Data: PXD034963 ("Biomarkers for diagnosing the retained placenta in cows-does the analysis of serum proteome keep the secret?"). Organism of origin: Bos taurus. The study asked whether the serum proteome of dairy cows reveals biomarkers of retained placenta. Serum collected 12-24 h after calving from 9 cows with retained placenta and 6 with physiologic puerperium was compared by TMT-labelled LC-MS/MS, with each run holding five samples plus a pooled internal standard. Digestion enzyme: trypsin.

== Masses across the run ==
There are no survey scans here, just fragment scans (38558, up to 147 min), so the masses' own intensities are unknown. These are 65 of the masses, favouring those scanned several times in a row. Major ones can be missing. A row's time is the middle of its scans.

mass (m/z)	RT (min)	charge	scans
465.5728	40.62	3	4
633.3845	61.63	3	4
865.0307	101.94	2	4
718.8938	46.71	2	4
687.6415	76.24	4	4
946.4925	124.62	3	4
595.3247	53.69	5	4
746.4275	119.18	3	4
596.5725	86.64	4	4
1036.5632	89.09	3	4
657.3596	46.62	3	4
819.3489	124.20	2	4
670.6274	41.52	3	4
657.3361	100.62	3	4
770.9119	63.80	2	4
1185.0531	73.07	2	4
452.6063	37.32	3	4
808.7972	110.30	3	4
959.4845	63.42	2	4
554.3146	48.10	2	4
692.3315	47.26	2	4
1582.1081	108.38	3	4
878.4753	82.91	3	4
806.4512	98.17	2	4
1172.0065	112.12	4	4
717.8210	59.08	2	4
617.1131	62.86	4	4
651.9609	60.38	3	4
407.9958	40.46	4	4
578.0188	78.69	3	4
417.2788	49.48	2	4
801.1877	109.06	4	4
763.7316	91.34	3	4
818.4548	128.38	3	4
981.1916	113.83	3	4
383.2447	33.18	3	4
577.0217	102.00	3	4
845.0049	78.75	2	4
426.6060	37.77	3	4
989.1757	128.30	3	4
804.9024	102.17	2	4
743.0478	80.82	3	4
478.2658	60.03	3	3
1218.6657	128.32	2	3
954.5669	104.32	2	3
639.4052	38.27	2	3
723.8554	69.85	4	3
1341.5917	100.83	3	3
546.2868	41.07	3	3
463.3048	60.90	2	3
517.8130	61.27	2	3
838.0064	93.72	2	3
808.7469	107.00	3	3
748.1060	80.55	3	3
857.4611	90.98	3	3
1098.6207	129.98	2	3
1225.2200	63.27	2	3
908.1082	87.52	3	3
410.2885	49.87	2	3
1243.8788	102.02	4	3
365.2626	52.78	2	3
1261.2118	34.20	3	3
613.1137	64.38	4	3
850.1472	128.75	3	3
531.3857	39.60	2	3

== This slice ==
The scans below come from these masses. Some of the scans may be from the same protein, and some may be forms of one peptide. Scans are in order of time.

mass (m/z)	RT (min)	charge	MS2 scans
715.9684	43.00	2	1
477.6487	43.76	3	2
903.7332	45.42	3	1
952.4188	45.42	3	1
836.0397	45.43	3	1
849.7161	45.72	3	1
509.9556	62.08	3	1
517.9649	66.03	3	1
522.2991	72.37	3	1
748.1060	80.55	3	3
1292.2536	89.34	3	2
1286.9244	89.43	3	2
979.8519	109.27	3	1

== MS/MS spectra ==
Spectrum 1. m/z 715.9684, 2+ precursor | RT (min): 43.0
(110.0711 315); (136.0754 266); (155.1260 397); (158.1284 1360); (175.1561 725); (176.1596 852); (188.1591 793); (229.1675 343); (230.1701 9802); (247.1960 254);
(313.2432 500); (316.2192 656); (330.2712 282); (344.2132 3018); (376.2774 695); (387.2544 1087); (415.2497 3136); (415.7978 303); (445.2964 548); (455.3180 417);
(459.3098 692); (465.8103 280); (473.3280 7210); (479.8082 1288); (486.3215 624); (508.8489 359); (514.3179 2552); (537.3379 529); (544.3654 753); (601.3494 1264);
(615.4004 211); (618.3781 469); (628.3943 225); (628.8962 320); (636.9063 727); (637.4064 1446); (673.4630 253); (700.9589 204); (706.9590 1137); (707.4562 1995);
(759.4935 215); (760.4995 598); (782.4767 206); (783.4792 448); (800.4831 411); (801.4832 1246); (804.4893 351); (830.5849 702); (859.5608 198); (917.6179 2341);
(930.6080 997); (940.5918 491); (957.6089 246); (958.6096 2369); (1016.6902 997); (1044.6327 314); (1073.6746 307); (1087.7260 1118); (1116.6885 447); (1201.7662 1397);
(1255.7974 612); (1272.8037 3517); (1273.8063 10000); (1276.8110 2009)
Match: [TMT6plex]-NAVSK[TMT6plex]PK[TMT6plex], near certain, 99%
Protein: Ig mu chain C region (A0A3Q1M032)
Annotation:
mz,ion
230.1701,intact tag
316.2192,a1
344.2132,b1
376.2774,y1
387.2544,a2
415.2497,b2
445.2964,internal SK[TMT6plex]
455.3180,y2-H2O
459.3098,y4++
473.3280,y2
479.8082,b5++
486.3215,a3
508.8489,y5++
514.3179,b3
544.3654,y6++
601.3494,b4
615.4004,internal AVSK[TMT6plex]
706.9590,prec-H2O++
707.4562,prec-NH3++
830.5849,y3
917.6179,y4
930.6080,a5
940.5918,b5-H2O
958.6096,b5
1016.6902,y5
1087.7260,y6

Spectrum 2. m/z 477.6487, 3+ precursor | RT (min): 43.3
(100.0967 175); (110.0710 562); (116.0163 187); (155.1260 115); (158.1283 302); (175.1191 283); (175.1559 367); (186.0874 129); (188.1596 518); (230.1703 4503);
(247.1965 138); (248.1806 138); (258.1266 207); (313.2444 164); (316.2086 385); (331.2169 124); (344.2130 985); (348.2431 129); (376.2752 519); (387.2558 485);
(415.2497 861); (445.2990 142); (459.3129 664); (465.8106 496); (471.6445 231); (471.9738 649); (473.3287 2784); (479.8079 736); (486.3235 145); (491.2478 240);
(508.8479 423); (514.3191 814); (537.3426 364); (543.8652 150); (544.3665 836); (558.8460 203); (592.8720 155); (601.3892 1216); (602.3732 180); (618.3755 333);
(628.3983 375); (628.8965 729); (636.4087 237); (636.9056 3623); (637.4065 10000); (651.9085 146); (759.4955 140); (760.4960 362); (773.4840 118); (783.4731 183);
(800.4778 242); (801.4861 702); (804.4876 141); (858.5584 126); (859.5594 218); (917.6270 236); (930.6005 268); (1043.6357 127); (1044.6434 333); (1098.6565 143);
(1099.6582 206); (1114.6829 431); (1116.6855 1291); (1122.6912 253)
Same neutral mass as scan 1, in a different charge state and at about the same time. The peaks in common include scan 1's b3, b5++, y1, y2, y4, y4++, y5++ and y6++.
Match: [TMT6plex]-NAVSK[TMT6plex]PK[TMT6plex], near certain, 98%
Protein: Ig mu chain C region (A0A3Q1M032)
Annotation:
mz,ion
230.1703,intact tag
344.2130,b1
376.2752,y1
387.2558,a2
415.2497,b2
459.3129,y4++
471.6445,prec-H2O+++
471.9738,prec-NH3+++
473.3287,y2
479.8079,b5++
486.3235,a3
508.8479,y5++
514.3191,b3
544.3665,y6++
917.6270,y4

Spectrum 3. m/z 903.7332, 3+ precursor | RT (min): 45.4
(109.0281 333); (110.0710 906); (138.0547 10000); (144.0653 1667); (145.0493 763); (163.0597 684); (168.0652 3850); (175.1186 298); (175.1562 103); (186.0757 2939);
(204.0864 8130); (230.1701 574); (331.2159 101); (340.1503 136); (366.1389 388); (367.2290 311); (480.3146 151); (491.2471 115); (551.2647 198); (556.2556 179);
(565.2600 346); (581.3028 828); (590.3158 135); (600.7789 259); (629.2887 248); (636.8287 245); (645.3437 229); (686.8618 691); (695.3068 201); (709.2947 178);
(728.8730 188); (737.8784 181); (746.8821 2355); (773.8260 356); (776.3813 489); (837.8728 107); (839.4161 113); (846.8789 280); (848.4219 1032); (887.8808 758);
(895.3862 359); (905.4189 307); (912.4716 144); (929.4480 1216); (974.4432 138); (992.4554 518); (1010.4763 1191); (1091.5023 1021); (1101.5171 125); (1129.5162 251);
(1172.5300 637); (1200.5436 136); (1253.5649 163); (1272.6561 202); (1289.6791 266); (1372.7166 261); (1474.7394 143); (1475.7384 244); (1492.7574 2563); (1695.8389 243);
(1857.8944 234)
Match: [TMT6plex]-HLN[Glycan:HexNAc3Hex5]DTFSAR, very likely, 90%
Protein: Ig mu chain C region (A0A3Q1M032)
Annotation:
mz,ion
110.0710,Imm-H
138.0547,ox HexNAc fragment
144.0653,ox HexNAc fragment
168.0652,ox HexNAc-2H2O
175.1186,y1
186.0757,ox HexNAc-H2O
204.0864,ox HexNAc
230.1701,intact tag
340.1503,y6-NH3++
366.1389,ox HexHexNAc
367.2290,b1
480.3146,b2
581.3028,y5
645.3437,Y0++
746.8821,Y1++
848.4219,Y2++
929.4480,Y3++
1010.4763,Y4++
1091.5023,Y5++
1289.6791,Y0
1492.7574,Y1
1695.8389,Y2
1857.8944,Y3

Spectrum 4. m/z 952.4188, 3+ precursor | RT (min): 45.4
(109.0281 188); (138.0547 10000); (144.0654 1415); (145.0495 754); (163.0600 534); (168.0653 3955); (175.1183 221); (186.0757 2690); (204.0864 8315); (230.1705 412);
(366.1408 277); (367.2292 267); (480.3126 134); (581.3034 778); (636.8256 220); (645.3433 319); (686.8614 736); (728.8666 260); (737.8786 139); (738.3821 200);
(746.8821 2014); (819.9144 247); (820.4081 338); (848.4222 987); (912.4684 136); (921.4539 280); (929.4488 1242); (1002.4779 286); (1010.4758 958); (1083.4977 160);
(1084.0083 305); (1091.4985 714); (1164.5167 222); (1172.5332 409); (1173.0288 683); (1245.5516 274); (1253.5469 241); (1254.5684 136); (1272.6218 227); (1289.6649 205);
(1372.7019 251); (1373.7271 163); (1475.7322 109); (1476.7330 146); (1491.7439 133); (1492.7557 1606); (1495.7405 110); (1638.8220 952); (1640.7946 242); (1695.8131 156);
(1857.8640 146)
Match: [TMT6plex]-HLN[Glycan:HexNAc3Hex5Fuc1]DTFSAR, very likely, 90%
Protein: Ig mu chain C region (A0A3Q1M032)
Annotation:
mz,ion
138.0547,ox HexNAc fragment
144.0654,ox HexNAc fragment
168.0653,ox HexNAc-2H2O
175.1183,y1
186.0757,ox HexNAc-H2O
204.0864,ox HexNAc
230.1705,intact tag
366.1408,ox HexHexNAc
367.2292,b1
480.3126,b2
581.3034,y5
645.3433,Y0++
746.8821,Y1++
819.9144,Y1+Fuc++
848.4222,Y2++
921.4539,Y2+Fuc++
929.4488,Y3++
1010.4758,Y4++
1091.4985,Y5++
1289.6649,Y0
1492.7557,Y1
1638.8220,Y1+Fuc
1695.8131,Y2
1857.8640,Y3

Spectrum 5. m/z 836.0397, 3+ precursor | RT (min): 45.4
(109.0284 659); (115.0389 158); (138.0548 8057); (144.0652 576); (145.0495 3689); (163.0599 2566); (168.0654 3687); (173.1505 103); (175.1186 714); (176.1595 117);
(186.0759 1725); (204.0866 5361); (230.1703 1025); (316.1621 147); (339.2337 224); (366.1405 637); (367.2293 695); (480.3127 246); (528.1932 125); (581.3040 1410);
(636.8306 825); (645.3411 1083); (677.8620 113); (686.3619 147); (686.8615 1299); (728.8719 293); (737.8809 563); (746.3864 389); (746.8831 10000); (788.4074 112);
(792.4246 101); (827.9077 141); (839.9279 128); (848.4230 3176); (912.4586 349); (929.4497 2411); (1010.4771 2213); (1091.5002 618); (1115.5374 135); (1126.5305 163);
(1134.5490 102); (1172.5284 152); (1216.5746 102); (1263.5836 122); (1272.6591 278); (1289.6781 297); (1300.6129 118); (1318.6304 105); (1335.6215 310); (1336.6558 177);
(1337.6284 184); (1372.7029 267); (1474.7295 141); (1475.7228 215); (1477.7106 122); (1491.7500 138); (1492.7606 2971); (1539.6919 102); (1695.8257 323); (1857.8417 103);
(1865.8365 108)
Match: [TMT6plex]-HLN[Glycan:HexNAc2Hex5]DTFSAR, very likely, 90%
Protein: Ig mu chain C region (A0A3Q1M032)
Annotation:
mz,ion
138.0548,ox HexNAc fragment
144.0652,ox HexNAc fragment
168.0654,ox HexNAc-2H2O
175.1186,y1
186.0759,ox HexNAc-H2O
204.0866,ox HexNAc
230.1703,intact tag
316.1621,y3-NH3
339.2337,a1
366.1405,ox HexHexNAc
367.2293,b1
480.3127,b2
528.1932,ox Hex2HexNAc
581.3040,y5
645.3411,Y0++
746.8831,Y1++
792.4246,b5-H2O
848.4230,Y2++
929.4497,Y3++
1010.4771,Y4++
1091.5002,Y5++
1289.6781,Y0
1492.7606,Y1
1695.8257,Y2

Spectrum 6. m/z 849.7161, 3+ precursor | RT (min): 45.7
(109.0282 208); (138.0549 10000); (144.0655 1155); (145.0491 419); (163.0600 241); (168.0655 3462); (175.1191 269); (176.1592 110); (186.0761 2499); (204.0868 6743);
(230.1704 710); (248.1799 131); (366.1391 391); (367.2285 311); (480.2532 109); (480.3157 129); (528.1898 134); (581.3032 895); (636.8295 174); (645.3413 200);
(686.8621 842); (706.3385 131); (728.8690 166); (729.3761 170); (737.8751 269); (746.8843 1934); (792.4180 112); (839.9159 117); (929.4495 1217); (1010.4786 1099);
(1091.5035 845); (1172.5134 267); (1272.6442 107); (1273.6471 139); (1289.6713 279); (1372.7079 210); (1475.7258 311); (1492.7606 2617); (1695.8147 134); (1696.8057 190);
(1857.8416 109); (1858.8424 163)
Match: [TMT6plex]-HLN[Glycan:HexNAc3Hex4]DTFSAR, very likely, 90%
Protein: Ig mu chain C region (A0A3Q1M032)
Annotation:
mz,ion
138.0549,ox HexNAc fragment
144.0655,ox HexNAc fragment
168.0655,ox HexNAc-2H2O
175.1191,y1
186.0761,ox HexNAc-H2O
204.0868,ox HexNAc
230.1704,intact tag
366.1391,ox HexHexNAc
367.2285,b1
480.2532,y4
480.3157,b2
528.1898,ox Hex2HexNAc
581.3032,y5
645.3413,Y0++
746.8843,Y1++
792.4180,b5-H2O
929.4495,Y3++
1010.4786,Y4++
1091.5035,Y5++
1289.6713,Y0
1492.7606,Y1
1695.8147,Y2
1696.8057,Y2 13C

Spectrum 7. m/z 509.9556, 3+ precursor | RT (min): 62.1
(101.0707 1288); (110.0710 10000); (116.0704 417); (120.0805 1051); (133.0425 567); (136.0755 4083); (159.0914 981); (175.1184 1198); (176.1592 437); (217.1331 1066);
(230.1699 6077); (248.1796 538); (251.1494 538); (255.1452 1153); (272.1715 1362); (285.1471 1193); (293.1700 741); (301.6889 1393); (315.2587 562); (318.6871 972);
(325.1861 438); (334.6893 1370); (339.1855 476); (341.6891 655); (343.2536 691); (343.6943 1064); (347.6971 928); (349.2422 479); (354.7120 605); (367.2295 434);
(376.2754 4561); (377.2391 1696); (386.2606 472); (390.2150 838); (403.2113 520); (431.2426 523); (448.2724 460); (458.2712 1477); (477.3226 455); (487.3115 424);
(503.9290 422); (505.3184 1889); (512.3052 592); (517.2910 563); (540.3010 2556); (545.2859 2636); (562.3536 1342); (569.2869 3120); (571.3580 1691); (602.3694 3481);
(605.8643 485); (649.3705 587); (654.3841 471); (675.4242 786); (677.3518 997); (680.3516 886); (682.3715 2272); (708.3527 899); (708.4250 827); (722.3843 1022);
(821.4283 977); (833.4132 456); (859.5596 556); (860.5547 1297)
Match: [TMT6plex]-HSDLPFPEK[TMT6plex], near certain, 99%
Protein: Ig mu chain C region (A0A3Q1M032)
Annotation:
mz,ion
110.0710,Imm-H
120.0805,Imm-F
230.1699,intact tag
285.1471,b3++
301.6889,y3++
341.6891,b4++
367.2295,b1
376.2754,y1
390.2150,b5++
487.3115,y2-H2O
505.3184,y2
569.2869,b3
602.3694,y3
682.3715,b4

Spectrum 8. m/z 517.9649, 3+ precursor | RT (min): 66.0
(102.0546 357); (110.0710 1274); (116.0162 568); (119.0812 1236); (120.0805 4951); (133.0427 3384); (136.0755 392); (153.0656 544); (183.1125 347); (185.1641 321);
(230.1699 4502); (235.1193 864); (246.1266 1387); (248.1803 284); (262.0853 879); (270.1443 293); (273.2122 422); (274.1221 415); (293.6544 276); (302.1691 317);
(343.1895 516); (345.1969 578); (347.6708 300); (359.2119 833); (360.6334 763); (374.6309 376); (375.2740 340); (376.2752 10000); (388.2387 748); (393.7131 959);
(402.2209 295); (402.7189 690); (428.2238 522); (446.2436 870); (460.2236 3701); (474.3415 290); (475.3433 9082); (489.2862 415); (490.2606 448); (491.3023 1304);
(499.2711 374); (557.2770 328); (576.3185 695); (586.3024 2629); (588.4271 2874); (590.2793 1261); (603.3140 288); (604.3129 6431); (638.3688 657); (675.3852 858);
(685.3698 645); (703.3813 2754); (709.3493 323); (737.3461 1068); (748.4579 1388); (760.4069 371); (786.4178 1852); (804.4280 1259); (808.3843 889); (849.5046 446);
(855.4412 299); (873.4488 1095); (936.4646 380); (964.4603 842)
Match: [TMT6plex]-ESASVTC[Carbamidomethyl]LVK[TMT6plex], near certain, 99%
Protein: Ig mu chain C region (A0A3Q1M032)
Annotation:
mz,ion
102.0546,Imm-E
133.0427,Imm-C(cam)
230.1699,intact tag
246.1266,internal C[Carbamidomethyl]L-CO
262.0853,internal TC[Carbamidomethyl]
274.1221,internal C[Carbamidomethyl]L
359.2119,b1
376.2752,y1
446.2436,b2
475.3433,y2
489.2862,a3
499.2711,b3-H2O
576.3185,a4
586.3024,b4-H2O
588.4271,y3
604.3129,b4
675.3852,a5
685.3698,b5-H2O
703.3813,b5
748.4579,y4
786.4178,b6-H2O
804.4280,b6
849.5046,y5
936.4646,a7
964.4603,b7

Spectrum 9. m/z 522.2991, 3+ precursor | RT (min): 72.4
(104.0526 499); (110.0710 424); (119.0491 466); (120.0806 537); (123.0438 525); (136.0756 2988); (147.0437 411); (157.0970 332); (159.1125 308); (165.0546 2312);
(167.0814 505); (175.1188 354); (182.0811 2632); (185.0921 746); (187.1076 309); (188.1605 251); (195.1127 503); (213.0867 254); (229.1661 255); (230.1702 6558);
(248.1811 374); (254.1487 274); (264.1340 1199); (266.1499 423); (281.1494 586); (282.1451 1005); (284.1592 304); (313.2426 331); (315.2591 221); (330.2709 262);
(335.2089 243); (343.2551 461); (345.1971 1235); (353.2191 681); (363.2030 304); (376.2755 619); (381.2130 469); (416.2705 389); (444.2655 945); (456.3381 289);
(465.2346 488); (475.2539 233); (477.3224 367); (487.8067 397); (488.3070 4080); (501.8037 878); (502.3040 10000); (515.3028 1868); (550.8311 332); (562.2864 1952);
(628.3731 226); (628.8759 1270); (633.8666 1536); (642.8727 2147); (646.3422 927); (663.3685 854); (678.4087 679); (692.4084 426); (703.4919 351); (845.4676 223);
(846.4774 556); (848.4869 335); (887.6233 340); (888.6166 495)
Match: [TMT6plex]-DVAMK[TMT6plex]PPSVY, near certain, 99%
Protein: Ig mu chain C region (A0A3Q1M032)
Annotation:
mz,ion
104.0526,Imm-M
136.0756,Imm-Y
157.0970,internal PS-CO
159.1125,internal SV-CO
167.0814,internal PS-H2O
182.0811,y1
185.0921,internal PS
187.1076,internal SV
195.1127,internal PP
230.1702,intact tag
264.1340,internal PPS-H2O
266.1499,internal PSV-H2O
281.1494,y2
282.1451,internal PPS
284.1592,internal PSV
345.1971,b1
381.2130,internal PPSV
416.2705,a2
444.2655,b2
465.2346,y4
502.3040,b5++
515.3028,b3
550.8311,b6++
562.2864,y5
633.8666,b8-H2O++
642.8727,b8++
646.3422,b4
692.4084,b9++

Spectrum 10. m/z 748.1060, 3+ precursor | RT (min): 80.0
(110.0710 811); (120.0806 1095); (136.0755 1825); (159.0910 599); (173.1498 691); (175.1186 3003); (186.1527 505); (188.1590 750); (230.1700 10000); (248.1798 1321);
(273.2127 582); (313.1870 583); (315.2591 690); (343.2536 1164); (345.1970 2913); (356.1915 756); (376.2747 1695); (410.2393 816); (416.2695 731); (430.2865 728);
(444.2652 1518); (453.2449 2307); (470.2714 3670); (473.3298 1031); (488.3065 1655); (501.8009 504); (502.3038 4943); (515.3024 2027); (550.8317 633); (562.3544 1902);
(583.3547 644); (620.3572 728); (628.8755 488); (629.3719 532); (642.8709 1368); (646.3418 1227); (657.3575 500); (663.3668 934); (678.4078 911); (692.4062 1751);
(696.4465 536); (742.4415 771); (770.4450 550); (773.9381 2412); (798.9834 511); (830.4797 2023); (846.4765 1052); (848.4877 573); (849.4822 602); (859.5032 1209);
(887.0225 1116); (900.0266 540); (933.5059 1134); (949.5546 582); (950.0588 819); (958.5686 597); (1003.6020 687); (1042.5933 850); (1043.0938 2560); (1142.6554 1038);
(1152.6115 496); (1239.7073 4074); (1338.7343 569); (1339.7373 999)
Compared with scan 9, this peptide measures about 677.42 Da heavier. The peaks in common include scan 9's b1, b2, b3, b4, b5++, b6++, b8++ and b9++. Shifted by that mass: scan 9's y1 to 859.5032 (y7 here), y2 to 958.5686 (y8 here), y4 to 1142.6554 (y10 here), y5 to 1239.7073 (y11 here).
Match: [TMT6plex]-DVAMK[TMT6plex]PPSVYLLPPTR, near certain, 99%
Protein: Ig mu chain C region (A0A3Q1M032)
Annotation:
mz,ion
136.0755,Imm-Y
175.1186,y1
230.1700,intact tag
345.1970,b1
356.1915,y3-NH3
416.2695,a2
444.2652,b2
453.2449,y4-NH3
470.2714,y4
502.3038,b5++
515.3024,b3
550.8317,b6++
583.3547,y5
620.3572,y11++
642.8709,b8++
646.3418,b4
657.3575,internal PPSVYL
692.4062,b9++
773.9381,b10++
798.9834,y12++
830.4797,b11++
859.5032,y7
887.0225,b12++
900.0266,y14++
949.5546,y15++
950.0588,y15++ 13C
958.5686,y8
1003.6020,b5
1142.6554,y10
1239.7073,y11

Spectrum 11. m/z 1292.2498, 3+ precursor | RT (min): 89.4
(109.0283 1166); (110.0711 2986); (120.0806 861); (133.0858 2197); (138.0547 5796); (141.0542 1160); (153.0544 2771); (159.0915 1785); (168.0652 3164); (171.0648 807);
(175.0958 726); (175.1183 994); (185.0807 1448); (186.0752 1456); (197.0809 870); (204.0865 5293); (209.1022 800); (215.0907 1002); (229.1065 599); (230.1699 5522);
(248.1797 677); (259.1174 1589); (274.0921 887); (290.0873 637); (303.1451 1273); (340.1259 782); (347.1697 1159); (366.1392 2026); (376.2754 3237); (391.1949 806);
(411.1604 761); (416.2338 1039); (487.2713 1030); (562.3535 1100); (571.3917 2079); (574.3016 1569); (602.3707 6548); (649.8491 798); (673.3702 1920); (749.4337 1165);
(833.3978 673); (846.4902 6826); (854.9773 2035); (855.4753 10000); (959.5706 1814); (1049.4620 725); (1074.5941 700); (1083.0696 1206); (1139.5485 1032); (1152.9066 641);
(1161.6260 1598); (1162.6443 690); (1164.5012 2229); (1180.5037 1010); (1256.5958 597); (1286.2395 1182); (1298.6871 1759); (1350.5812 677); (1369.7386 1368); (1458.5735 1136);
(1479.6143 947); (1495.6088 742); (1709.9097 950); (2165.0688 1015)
Match: unassigned

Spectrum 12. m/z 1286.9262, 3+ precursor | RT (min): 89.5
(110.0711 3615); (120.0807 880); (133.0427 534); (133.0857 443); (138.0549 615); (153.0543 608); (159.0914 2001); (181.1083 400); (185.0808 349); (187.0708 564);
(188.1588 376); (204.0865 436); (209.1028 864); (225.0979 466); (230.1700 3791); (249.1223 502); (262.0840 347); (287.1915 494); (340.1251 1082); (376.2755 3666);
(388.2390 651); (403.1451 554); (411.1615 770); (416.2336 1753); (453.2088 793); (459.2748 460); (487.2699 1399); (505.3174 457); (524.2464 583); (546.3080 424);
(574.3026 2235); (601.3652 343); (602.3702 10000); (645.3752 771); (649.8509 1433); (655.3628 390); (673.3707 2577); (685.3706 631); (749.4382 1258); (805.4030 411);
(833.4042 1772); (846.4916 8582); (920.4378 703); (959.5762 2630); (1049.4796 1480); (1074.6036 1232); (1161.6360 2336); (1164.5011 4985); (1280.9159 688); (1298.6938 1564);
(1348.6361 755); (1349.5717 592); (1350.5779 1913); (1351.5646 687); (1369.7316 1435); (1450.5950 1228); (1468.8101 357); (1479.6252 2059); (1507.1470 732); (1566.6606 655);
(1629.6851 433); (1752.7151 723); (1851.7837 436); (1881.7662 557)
Against scan 7, the neutral mass is about 2330.91 Da heavier. Shared peaks include scan 7's y1, y2 and y3. Shifted by that mass, divided by the ion's charge: that scan's b3++ to 1450.5950 (b24++ here), b4++ to 1507.1470 (b25++ here).
Match: [TMT6plex]-GEASVC[Carbamidomethyl]SEDWESGEEFTC[Carbamidomethyl]TVAHSDLPFPEK[TMT6plex], near certain, 99%
Protein: Ig mu chain C region (A0A3Q1M032)
Annotation:
mz,ion
110.0711,Imm-H
120.0807,Imm-F
133.0427,Imm-C(cam)
159.0914,Imm-W
181.1083,internal AH-CO
187.0708,internal GE
209.1028,internal AH
225.0979,internal HS
230.1700,intact tag
249.1223,internal FT
262.0840,internal TC[Carbamidomethyl]
287.1915,b1
340.1251,internal HSD
376.2755,y1
388.2390,a2
403.1451,internal ESGE
411.1615,internal AHSD
416.2336,b2
453.2088,internal HSDL
459.2748,a3
487.2699,b3
505.3174,y2
546.3080,a4
574.3026,b4
602.3702,y3
645.3752,a5
649.8509,y9++
655.3628,b5-H2O
673.3707,b5
685.3706,y10++
749.4382,y4
805.4030,a6
833.4042,b6
846.4916,y5
920.4378,b7
959.5762,y6
1049.4796,b8
1074.6036,y7
1161.6360,y8
1164.5011,b9
1280.9159,prec-H2O+++
1298.6938,y9
1349.5717,b22++
1350.5779,b10
1369.7316,y10
1450.5950,b24++
1468.8101,y11
1479.6252,b11
1507.1470,b25++
1566.6606,b12
1752.7151,b14
1881.7662,b15

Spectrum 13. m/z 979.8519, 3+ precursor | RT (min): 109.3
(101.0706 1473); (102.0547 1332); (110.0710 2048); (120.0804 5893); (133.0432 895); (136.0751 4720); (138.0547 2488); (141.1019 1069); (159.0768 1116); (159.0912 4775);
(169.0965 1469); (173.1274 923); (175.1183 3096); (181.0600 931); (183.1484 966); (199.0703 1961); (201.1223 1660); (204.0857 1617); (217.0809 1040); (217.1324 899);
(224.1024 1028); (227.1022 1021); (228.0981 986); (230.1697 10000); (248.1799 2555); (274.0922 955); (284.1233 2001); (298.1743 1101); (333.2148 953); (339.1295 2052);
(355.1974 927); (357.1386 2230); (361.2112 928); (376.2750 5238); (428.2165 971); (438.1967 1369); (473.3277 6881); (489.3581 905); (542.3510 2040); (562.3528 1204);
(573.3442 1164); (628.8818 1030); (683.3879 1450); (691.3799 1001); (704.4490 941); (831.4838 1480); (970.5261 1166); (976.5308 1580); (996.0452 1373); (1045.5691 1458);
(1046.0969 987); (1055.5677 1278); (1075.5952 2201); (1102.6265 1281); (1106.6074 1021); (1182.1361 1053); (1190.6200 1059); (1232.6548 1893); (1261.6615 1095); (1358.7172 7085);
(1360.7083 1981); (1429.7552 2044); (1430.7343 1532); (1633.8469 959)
Match: ESASVTC[Carbamidomethyl]LVK[TMT6plex]GFAPADVFVQWLQR, near certain, 99%
Protein: Ig mu chain C region (A0A3Q1M032)
Annotation:
mz,ion
101.0706,Imm-Q
102.0547,a1
120.0804,Imm-F
133.0432,Imm-C(cam)
159.0912,Imm-W
175.1183,y1
199.0703,b2-H2O
217.0809,b2
230.1697,intact tag
284.1233,internal PAD
357.1386,b4-H2O
562.3528,internal K[TMT6plex]GF
976.5308,y7
996.0452,y15++
1045.5691,y16++
1075.5952,y8
1182.1361,y18++
1190.6200,y9
1232.6548,y19++
1261.6615,y10
1358.7172,y11
1429.7552,y12
1633.8469,y14

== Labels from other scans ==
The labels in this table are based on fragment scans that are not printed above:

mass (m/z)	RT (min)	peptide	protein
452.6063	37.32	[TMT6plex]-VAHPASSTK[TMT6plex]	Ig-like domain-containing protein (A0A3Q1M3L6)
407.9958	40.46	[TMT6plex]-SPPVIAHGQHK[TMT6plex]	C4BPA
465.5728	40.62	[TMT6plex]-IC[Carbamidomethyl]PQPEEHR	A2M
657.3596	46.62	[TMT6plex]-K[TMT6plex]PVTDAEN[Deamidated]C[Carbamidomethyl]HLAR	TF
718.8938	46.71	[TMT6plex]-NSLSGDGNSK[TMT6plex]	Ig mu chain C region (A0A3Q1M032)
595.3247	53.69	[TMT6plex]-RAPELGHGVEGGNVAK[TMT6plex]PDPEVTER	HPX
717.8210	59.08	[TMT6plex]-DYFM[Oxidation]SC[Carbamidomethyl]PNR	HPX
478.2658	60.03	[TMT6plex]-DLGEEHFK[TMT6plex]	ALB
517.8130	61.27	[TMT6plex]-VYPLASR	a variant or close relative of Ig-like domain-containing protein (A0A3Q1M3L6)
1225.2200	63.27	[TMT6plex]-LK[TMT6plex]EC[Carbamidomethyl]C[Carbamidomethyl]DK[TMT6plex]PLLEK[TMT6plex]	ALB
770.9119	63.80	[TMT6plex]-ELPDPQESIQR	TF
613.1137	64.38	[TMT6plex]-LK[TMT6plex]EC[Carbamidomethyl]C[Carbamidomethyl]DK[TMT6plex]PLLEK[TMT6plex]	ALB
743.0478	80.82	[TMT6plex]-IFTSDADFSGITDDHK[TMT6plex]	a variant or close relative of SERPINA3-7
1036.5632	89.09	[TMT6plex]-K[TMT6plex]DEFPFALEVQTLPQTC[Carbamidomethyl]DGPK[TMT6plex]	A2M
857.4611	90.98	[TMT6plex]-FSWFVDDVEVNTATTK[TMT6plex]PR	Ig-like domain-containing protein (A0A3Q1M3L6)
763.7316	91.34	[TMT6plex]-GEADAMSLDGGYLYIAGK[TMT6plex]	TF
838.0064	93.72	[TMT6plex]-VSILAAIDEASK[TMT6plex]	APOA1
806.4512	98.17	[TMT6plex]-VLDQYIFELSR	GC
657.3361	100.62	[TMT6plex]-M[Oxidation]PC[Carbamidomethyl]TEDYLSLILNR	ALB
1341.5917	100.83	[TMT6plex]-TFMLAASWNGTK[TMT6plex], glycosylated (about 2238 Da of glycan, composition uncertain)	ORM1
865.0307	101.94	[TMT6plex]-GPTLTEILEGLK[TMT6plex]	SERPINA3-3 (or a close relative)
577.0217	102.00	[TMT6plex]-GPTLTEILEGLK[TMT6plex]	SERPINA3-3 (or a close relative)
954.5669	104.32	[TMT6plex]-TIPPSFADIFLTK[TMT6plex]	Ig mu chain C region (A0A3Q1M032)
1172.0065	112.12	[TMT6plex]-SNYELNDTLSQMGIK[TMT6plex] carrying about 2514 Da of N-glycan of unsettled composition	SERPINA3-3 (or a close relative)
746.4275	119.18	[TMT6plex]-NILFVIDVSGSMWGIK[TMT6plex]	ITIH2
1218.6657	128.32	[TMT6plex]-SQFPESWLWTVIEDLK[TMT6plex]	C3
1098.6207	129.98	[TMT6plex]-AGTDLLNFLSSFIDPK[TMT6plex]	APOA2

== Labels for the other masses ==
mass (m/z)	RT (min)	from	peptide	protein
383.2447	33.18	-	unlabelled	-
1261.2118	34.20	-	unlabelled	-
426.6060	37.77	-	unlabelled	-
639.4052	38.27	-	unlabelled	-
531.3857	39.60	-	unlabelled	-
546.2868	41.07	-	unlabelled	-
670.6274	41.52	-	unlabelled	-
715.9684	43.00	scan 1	[TMT6plex]-NAVSK[TMT6plex]PK[TMT6plex]	Ig mu chain C region (A0A3Q1M032)
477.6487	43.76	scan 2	[TMT6plex]-NAVSK[TMT6plex]PK[TMT6plex]	Ig mu chain C region (A0A3Q1M032)
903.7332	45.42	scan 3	[TMT6plex]-HLN[Glycan:HexNAc3Hex5]DTFSAR	Ig mu chain C region (A0A3Q1M032)
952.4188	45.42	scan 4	[TMT6plex]-HLN[Glycan:HexNAc3Hex5Fuc1]DTFSAR	Ig mu chain C region (A0A3Q1M032)
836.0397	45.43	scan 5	[TMT6plex]-HLN[Glycan:HexNAc2Hex5]DTFSAR	Ig mu chain C region (A0A3Q1M032)
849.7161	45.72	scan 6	[TMT6plex]-HLN[Glycan:HexNAc3Hex4]DTFSAR	Ig mu chain C region (A0A3Q1M032)
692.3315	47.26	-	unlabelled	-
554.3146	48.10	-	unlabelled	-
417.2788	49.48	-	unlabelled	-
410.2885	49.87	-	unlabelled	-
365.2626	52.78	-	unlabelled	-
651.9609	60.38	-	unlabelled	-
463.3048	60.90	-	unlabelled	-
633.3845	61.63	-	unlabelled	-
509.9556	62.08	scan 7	[TMT6plex]-HSDLPFPEK[TMT6plex]	Ig mu chain C region (A0A3Q1M032)
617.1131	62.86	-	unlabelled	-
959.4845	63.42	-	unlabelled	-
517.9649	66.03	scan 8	[TMT6plex]-ESASVTC[Carbamidomethyl]LVK[TMT6plex]	Ig mu chain C region (A0A3Q1M032)
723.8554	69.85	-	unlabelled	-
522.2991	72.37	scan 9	[TMT6plex]-DVAMK[TMT6plex]PPSVY	Ig mu chain C region (A0A3Q1M032)
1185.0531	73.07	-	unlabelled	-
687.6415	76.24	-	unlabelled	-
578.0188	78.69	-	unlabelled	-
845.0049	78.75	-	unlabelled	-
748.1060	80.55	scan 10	[TMT6plex]-DVAMK[TMT6plex]PPSVYLLPPTR	Ig mu chain C region (A0A3Q1M032)
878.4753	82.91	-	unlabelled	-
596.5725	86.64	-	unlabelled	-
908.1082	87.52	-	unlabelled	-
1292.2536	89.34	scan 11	unlabelled	-
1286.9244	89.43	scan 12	[TMT6plex]-GEASVC[Carbamidomethyl]SEDWESGEEFTC[Carbamidomethyl]TVAHSDLPFPEK[TMT6plex]	Ig mu chain C region (A0A3Q1M032)
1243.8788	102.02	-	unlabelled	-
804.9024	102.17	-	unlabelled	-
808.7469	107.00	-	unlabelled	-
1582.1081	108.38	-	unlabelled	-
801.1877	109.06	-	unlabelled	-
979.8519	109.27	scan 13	ESASVTC[Carbamidomethyl]LVK[TMT6plex]GFAPADVFVQWLQR	Ig mu chain C region (A0A3Q1M032)
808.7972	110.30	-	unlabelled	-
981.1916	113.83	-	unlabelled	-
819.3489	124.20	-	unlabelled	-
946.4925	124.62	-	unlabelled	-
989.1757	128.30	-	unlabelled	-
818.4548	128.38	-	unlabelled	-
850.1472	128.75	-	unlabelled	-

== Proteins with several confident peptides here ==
- Scans 1, 2, 3, 4, 5, 6, 7, 8, 9, 10, 12 and 13: 8 peptides of Ig mu chain C region (A0A3Q1M032). These scans cover residues 327-388 and 395-418 of its 503 residues.